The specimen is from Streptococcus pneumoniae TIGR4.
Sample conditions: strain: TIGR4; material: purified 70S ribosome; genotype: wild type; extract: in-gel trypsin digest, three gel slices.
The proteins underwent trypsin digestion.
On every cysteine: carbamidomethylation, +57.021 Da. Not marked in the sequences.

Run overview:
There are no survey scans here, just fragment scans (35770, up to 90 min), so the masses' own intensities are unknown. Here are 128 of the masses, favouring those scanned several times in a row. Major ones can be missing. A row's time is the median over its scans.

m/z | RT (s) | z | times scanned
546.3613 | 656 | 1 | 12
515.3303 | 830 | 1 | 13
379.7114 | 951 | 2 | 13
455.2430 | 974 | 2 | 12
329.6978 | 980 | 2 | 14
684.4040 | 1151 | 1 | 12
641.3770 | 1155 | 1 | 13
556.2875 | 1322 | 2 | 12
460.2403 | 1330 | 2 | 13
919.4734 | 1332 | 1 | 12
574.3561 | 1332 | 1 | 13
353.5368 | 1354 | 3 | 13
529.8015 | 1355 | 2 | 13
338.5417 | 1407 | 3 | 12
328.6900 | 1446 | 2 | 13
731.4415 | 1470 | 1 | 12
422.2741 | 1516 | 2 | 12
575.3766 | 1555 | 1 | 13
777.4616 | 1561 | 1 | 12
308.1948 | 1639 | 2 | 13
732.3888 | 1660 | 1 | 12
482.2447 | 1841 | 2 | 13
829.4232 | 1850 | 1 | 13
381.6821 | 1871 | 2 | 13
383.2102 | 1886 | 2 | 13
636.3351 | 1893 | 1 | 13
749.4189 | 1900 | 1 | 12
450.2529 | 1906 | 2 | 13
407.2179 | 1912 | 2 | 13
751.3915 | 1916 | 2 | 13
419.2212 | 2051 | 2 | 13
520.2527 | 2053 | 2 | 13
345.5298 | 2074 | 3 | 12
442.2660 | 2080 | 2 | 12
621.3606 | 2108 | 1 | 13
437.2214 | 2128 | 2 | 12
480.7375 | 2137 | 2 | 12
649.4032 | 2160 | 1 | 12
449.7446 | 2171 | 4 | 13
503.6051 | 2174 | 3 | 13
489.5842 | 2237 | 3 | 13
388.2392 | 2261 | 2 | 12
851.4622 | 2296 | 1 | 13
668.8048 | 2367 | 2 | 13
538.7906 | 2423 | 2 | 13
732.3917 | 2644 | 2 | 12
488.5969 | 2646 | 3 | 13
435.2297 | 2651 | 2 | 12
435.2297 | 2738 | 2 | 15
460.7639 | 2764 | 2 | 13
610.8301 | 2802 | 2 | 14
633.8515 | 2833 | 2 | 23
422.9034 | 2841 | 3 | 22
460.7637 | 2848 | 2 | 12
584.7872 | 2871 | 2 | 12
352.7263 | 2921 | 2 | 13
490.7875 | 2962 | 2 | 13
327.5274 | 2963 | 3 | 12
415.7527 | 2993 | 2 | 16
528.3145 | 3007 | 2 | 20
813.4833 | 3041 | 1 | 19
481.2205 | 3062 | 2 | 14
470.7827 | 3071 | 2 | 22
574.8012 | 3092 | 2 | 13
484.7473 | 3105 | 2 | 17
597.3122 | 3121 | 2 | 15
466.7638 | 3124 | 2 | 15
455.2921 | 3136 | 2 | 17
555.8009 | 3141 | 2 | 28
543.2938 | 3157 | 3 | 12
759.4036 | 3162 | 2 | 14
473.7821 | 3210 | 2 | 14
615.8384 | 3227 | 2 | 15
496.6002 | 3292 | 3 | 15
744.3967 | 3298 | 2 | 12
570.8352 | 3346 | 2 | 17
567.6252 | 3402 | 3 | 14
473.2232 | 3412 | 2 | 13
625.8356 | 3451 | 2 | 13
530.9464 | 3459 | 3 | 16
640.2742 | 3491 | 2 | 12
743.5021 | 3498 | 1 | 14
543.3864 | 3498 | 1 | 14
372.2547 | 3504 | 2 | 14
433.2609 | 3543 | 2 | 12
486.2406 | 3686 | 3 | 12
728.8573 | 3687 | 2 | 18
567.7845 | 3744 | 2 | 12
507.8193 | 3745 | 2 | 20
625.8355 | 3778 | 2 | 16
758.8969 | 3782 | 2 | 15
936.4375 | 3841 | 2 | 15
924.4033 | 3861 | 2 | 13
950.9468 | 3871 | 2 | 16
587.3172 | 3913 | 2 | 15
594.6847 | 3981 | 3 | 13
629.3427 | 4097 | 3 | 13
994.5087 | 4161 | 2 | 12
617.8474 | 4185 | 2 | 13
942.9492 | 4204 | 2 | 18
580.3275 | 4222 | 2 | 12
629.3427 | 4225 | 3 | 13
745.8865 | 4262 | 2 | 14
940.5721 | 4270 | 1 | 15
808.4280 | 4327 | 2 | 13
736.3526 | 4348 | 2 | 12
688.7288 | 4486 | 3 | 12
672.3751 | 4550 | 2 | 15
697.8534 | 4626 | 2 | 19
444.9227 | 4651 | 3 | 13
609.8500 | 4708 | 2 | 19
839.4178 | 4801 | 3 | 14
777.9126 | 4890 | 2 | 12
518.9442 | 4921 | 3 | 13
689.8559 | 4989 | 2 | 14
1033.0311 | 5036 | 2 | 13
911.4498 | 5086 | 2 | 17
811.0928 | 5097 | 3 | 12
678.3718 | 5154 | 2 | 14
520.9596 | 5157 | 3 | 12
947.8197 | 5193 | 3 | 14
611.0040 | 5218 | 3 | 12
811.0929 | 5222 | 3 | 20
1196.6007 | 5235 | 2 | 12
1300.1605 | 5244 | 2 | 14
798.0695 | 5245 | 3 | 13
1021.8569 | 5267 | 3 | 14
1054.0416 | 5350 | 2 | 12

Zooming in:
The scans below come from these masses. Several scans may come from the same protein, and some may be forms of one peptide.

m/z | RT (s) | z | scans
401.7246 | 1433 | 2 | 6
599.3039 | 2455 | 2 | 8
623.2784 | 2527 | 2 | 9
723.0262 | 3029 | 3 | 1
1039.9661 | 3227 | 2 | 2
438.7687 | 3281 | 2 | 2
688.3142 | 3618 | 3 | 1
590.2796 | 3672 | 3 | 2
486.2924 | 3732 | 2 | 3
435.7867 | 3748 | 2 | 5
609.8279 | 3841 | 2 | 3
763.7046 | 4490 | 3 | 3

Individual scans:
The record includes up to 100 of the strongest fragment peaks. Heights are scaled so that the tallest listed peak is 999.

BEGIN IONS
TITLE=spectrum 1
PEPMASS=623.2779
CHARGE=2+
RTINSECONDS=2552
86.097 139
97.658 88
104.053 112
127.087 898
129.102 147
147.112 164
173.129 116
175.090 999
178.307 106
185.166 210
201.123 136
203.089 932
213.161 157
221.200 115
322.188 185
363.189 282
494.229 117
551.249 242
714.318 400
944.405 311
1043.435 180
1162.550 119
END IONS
Ion assignments: y1 at 147.112, y3 at 363.189, y4 at 494.229, y5 at 551.249, y6 at 714.318, y8 at 944.405, b2 at 203.089, y1-H2O at 129.102, a2 at 175.090, int. VT-CO at 173.129, int. VT at 201.123, immonium M at 104.053
Candidate peptides: {"AMVTEYGMSEK": 0.99}
From: ATP-dependent zinc metalloprotease FtsH (ftsH, O69076)

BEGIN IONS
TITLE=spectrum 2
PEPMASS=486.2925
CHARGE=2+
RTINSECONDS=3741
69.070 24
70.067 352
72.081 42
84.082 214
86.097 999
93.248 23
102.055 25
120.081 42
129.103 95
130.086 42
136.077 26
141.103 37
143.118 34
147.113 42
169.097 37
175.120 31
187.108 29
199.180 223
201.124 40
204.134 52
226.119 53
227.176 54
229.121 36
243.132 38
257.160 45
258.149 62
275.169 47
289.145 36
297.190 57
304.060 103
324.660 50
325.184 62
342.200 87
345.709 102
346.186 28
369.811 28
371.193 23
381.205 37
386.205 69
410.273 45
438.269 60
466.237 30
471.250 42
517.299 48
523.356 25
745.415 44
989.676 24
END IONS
Ion assignments: y1 at 147.113, y2 at 275.169, y4 at 517.299, y6 at 745.415, b2 at 227.176, b3 at 342.200, y1-H2O at 129.103, y1-NH3 at 130.086, y2-H2O at 257.160, y2-NH3 at 258.149, y3-H2O at 386.205, a2 at 199.180, int. LE at 243.132, int. LEQ at 371.193, immonium K-NH3 at 84.082, immonium L/I at 86.097, immonium E at 102.055
Candidate peptides: {"ILDILEQK": 0.98}
From: Cardiolipin synthase (cls, A0A0H2UND2)

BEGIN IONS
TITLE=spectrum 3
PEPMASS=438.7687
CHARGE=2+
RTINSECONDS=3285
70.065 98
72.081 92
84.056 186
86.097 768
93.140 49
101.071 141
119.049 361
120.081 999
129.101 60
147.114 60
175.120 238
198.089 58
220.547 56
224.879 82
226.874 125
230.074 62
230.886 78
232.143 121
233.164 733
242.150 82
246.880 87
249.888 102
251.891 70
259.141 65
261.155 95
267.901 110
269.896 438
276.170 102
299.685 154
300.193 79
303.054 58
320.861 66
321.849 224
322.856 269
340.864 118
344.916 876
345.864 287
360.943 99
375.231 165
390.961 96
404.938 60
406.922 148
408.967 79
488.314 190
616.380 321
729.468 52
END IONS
Ion assignments: y1 at 175.120, y2 at 276.170, y3 at 375.231, y4 at 488.314, y5 at 616.380, y6 at 729.468, b2 at 261.155, y2-NH3 at 259.141, y5-H2O++ at 299.685, a2 at 233.164, int. IQ at 242.150, immonium V at 72.081, immonium L/I at 86.097, immonium Q at 101.071, immonium F at 120.081
Candidate peptides: {"FIQLVTR": 0.99}
From: Cardiolipin synthase (cls, A0A0H2UND2)

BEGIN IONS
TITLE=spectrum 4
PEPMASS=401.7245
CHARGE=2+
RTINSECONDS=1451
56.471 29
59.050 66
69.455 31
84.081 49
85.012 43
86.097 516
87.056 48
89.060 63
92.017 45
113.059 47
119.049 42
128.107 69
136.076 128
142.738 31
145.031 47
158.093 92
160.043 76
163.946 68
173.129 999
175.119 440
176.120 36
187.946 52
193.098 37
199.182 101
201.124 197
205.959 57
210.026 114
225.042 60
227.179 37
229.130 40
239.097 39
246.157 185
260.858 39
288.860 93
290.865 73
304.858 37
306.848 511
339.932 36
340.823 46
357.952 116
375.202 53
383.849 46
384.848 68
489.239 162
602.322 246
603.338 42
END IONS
Ion assignments: y1 at 175.119, y2 at 246.157, y3 at 375.202, y4 at 489.239, y5 at 602.322, b2 at 201.124, y1-NH3 at 158.093, y2-NH3 at 229.130, a2 at 173.129, immonium L/I at 86.097, immonium N at 87.056
Candidate peptides: {"SLLNEAR": 0.99}
From: ATP-dependent zinc metalloprotease FtsH (ftsH, O69076)

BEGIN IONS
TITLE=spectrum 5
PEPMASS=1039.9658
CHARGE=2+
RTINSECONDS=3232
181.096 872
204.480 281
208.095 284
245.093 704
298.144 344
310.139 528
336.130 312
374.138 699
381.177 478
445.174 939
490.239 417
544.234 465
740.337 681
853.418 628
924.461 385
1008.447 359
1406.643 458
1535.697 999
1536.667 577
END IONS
Ion assignments: y4 at 490.239, y6 at 740.337, y7 at 853.418, y8 at 924.461, y12 at 1406.643, y13 at 1535.697, b2 at 245.093, b3 at 374.138, b4 at 445.174, b5 at 544.234, b2-CH4SO at 181.096, b3-CH4SO at 310.139, b4-CH4SO at 381.177
Candidate peptides: {"M[Oxidation]PEAVEEESHALSYDEVK": 0.90}
From: ATP-dependent zinc metalloprotease FtsH (ftsH, O69076)

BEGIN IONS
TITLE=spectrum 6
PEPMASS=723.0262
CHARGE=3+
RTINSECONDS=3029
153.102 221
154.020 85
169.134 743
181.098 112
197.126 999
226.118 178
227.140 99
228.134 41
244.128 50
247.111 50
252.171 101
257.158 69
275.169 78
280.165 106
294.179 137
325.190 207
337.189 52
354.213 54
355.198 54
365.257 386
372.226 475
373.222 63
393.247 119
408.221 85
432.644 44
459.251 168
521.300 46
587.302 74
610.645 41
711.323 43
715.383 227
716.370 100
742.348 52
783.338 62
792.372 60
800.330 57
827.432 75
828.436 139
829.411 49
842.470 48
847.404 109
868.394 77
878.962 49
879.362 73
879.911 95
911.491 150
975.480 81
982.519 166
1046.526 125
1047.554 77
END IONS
Ion assignments: y2 at 275.169, y3 at 372.226, y4 at 459.251, y5 at 587.302, y7 at 715.383, y8 at 828.436, y9 at 975.480, y10 at 1046.526, y14++ at 742.348, b2 at 197.126, b3 at 294.179, b4 at 393.247, b5 at 521.300, y2-H2O at 257.158, y3-H2O at 354.213, y3-NH3 at 355.198, y9-CH4SO at 911.491, y10-CH4SO at 982.519, a2 at 169.134, int. PQ at 226.118, int. VQ at 228.134
Candidate peptides: {"[Delta:H(2)C(2)]-LGPVQYEGNHAM[Oxidation]LGAQSPQK": 0.90}
From: ATP-dependent zinc metalloprotease FtsH (ftsH, O69076)

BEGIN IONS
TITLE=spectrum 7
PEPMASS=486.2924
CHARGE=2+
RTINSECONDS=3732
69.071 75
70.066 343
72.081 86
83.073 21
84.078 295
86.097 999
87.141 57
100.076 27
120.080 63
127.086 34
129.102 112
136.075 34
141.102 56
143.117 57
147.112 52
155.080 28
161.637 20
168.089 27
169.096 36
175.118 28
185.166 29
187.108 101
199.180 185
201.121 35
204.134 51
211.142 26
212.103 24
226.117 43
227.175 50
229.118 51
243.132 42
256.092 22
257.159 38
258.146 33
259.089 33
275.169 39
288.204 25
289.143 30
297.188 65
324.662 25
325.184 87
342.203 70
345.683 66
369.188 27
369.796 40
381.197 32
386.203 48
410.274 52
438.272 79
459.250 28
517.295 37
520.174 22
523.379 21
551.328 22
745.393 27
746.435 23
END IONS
The same precursor as scan 2 and at about the same time. Shared peaks include scan 2's b2, b3, y1, y2 and y4.
Ion assignments: y1 at 147.112, y2 at 275.169, y4 at 517.295, b2 at 227.175, b3 at 342.203, y1-H2O at 129.102, y2-H2O at 257.159, y2-NH3 at 258.146, y3-H2O at 386.203, a2 at 199.180, immonium L/I at 86.097
Candidate peptides: {"ILDILEQK": 0.95}
From: Cardiolipin synthase (cls, A0A0H2UND2)

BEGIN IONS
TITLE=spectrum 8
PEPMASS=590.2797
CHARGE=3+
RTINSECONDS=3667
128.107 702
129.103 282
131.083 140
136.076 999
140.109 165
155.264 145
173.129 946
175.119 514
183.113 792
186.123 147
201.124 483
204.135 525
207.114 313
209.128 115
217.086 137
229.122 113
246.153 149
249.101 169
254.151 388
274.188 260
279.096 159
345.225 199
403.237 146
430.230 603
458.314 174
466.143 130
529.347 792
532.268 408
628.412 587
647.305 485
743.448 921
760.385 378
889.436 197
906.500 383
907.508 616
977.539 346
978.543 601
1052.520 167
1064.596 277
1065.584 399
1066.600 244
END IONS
Ion assignments: y1 at 175.119, y2 at 274.188, y3 at 403.237, y4 at 532.268, y5 at 647.305, y6 at 760.385, y7 at 889.436, b2 at 201.124, b2-H2O at 183.113, a2 at 173.129, immonium Y at 136.076
Candidate peptides: {"SISEQTAYEIDEEVR": 0.99}
From: ATP-dependent zinc metalloprotease FtsH (ftsH, O69076)
Probable co-eluting peptide: LSAYDVAIVAR [z=2] - y3 at 345.225, y5 at 529.347, y6 at 628.412, y7 at 743.448, y8 at 906.500, y9 at 977.539

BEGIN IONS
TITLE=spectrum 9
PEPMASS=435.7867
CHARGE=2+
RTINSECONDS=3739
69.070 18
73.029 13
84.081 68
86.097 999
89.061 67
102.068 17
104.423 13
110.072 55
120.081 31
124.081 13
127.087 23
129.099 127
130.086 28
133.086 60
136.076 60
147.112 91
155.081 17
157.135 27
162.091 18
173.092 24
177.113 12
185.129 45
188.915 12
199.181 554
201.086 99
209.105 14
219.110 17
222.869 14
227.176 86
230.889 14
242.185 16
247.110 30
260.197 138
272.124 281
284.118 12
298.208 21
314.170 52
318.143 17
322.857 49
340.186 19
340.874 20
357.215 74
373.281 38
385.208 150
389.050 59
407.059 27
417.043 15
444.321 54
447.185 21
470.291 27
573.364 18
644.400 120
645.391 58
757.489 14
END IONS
Ion assignments: y1 at 147.112, y2 at 260.197, y3 at 373.281, y4 at 444.321, y5 at 573.364, y6 at 644.400, y7 at 757.489, b2 at 227.176, b3 at 298.208, y1-NH3 at 130.086, y2-H2O at 242.185, a2 at 199.181, int. IA-CO at 157.135, int. AE-CO at 173.092, int. IA at 185.129, int. AE at 201.086, int. AEA at 272.124, int. IAE at 314.170, int. IAEA at 385.208, immonium K-NH3 at 84.081, immonium L/I at 86.097
Candidate peptides: {"LIAEALLK": 0.99}
From: ATP-dependent zinc metalloprotease FtsH (ftsH, O69076)

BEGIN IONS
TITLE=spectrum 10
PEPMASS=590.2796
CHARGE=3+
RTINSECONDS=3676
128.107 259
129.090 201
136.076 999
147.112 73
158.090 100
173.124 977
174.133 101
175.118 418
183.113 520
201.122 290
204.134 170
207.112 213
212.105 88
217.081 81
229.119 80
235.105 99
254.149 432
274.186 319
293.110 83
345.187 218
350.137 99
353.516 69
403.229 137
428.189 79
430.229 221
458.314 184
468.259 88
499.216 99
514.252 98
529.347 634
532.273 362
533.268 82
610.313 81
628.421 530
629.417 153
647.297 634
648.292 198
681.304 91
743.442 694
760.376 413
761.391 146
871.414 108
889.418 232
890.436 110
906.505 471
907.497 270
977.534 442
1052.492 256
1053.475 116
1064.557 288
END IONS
The same precursor as scan 8 and at about the same time. Recurring here: that scan's b2, y1, y2, y3, y4, y5, y6 and y7.
Ion assignments: y1 at 175.118, y2 at 274.186, y3 at 403.229, y4 at 532.273, y5 at 647.297, y6 at 760.376, y7 at 889.418, y8 at 1052.492, b2 at 201.122, y1-NH3 at 158.090, y7-H2O at 871.414, b2-H2O at 183.113, immonium Y at 136.076
Candidate peptides: {"SISEQTAYEIDEEVR": 0.99}
From: ATP-dependent zinc metalloprotease FtsH (ftsH, O69076)
Probable co-eluting peptide: LSAYDVAIVAR [z=2] - y5 at 529.347, y7 at 743.442, y8 at 906.505, y9 at 977.534

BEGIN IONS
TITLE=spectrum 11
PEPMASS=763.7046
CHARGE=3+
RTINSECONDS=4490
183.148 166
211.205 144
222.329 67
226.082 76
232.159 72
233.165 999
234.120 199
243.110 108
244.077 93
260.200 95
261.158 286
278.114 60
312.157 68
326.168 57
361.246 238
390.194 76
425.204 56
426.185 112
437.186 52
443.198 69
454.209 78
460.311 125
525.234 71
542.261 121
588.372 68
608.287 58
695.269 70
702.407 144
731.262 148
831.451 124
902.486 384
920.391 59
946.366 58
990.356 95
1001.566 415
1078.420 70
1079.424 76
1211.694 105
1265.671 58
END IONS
Ion assignments: no assignments
Candidate peptides: none found

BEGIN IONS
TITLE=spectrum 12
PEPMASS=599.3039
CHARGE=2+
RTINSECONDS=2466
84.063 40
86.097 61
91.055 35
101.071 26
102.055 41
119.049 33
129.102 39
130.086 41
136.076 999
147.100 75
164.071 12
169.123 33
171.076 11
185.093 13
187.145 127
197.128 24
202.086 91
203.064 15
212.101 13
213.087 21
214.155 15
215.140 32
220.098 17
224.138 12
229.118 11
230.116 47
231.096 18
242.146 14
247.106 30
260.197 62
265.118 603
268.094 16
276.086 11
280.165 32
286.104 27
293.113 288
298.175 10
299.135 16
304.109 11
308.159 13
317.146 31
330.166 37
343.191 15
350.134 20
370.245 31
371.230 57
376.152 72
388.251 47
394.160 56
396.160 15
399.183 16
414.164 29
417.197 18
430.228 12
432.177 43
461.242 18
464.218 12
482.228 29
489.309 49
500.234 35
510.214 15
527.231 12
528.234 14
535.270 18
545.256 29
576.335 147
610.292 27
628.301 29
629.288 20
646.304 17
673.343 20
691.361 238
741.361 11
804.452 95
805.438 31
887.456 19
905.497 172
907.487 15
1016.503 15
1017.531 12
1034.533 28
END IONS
Ion assignments: y2 at 260.197, y3 at 388.251, y4 at 489.309, y5 at 576.335, y6 at 691.361, y7 at 804.452, y8 at 905.497, y9 at 1034.533, b2 at 293.113, b3 at 394.160, y1-H2O at 129.102, y1-NH3 at 130.086, y3-H2O at 370.245, y3-NH3 at 371.230, y6-H2O at 673.343, b3-H2O at 376.152, a2 at 265.118, int. TL-CO at 187.145, int. TL-H2O at 197.128, int. TQ-H2O at 212.101, int. ET-H2O at 213.087, int. TL at 215.140, int. LD at 229.118, int. TQ at 230.116, int. ET at 231.096, int. STQ-H2O at 299.135, int. STQ at 317.146, int. TLD at 330.166, int. TLDS at 417.197, int. STQI at 430.228, immonium L/I at 86.097, immonium Q at 101.071, immonium E at 102.055, immonium Y at 136.076
Candidate peptides: {"YETLDSTQIK": 0.99}
From: ATP-dependent zinc metalloprotease FtsH (ftsH, O69076)

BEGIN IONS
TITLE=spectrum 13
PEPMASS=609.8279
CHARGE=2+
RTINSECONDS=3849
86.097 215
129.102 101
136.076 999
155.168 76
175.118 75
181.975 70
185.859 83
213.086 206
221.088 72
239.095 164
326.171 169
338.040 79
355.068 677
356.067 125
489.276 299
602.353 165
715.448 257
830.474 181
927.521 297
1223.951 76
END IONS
Ion assignments: y1 at 175.118, y5 at 489.276, y6 at 602.353, y7 at 715.448, y8 at 830.474, y9 at 927.521, int. PD at 213.086, int. PDL at 326.171, immonium L/I at 86.097, immonium Y at 136.076
Candidate peptides: {"GAYPDLLSAGVR": 0.99}
From: Cardiolipin synthase (cls, A0A0H2UND2)

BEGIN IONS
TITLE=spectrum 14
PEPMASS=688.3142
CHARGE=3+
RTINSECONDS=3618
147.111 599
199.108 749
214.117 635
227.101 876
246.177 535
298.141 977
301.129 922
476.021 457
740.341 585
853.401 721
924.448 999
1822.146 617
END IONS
Ion assignments: y1 at 147.111, y2 at 246.177, y6 at 740.341, y15++ at 853.401, int. PEA at 298.141
Candidate peptides: {"MPEAVEEESHALSYDEVK": 0.60, "another sequence or form": 0.40}
From: ATP-dependent zinc metalloprotease FtsH (ftsH, O69076), if the peptide is right

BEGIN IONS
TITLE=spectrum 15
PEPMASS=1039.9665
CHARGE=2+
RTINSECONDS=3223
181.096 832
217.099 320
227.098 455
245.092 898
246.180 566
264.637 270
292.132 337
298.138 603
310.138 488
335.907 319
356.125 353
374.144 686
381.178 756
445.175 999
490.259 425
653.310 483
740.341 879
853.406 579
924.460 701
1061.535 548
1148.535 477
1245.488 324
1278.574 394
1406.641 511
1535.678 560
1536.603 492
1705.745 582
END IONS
The same precursor as scan 5 and at about the same time. The peaks in common include that scan's b2, b3, b4, y6, y8, y12 and y13.
Ion assignments: y2 at 246.180, y4 at 490.259, y5 at 653.310, y6 at 740.341, y8 at 924.460, y9 at 1061.535, y12 at 1406.641, y13 at 1535.678, y15++ at 853.406, b2 at 245.092, b3 at 374.144, b4 at 445.175, b2-CH4SO at 181.096, b3-CH4SO at 310.138, b3-H2O at 356.125, b4-CH4SO at 381.178, a2 at 217.099, int. PEA at 298.138
Candidate peptides: {"M[Oxidation]PEAVEEESHALSYDEVK": 0.99}
From: ATP-dependent zinc metalloprotease FtsH (ftsH, O69076)

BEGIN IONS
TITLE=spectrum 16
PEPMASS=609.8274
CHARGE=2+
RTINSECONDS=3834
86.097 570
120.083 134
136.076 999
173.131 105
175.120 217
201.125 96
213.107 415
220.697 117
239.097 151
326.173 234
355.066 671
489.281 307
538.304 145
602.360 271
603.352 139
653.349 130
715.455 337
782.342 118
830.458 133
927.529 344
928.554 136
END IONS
The same precursor as scan 13 and at about the same time. Shared peaks include scan 13's y1, y5, y6, y7, y8 and y9.
Ion assignments: y1 at 175.120, y5 at 489.281, y6 at 602.360, y7 at 715.455, y8 at 830.458, y9 at 927.529, int. LS-CO at 173.131, int. LS at 201.125, int. PDL at 326.173, immonium L/I at 86.097, immonium Y at 136.076
Candidate peptides: {"GAYPDLLSAGVR": 0.99}
From: Cardiolipin synthase (cls, A0A0H2UND2)

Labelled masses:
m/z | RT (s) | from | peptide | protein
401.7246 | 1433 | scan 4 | SLLNEAR | ftsH
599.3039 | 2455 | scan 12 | YETLDSTQIK | ftsH
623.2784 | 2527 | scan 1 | AMVTEYGMSEK | ftsH
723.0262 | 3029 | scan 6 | [Delta:H(2)C(2)]-LGPVQYEGNHAM[Oxidation]LGAQSPQK | ftsH
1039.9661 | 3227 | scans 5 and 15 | M[Oxidation]PEAVEEESHALSYDEVK | ftsH
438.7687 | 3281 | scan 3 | FIQLVTR | cls
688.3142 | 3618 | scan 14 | MPEAVEEESHALSYDEVK (uncertain) | ftsH, if the peptide is right
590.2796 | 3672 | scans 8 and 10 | SISEQTAYEIDEEVR | ftsH
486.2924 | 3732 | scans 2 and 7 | ILDILEQK | cls
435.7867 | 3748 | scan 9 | LIAEALLK | ftsH
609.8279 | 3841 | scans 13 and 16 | GAYPDLLSAGVR | cls
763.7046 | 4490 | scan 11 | no label | -

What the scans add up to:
- Scans 1, 4, 5, 6, 8, 9, 10, 12 and 15: 7 peptides of ATP-dependent zinc metalloprotease FtsH (ftsH, O69076). These scans cover residues 535-587, 603-620 and 628-645 of its 652 residues. Scan 14 may belong here too.
- Scans 2, 3, 7, 13 and 16: 3 peptides of Cardiolipin synthase (cls, A0A0H2UND2). These scans cover residues 153-160 and 365-383 of its 474 residues.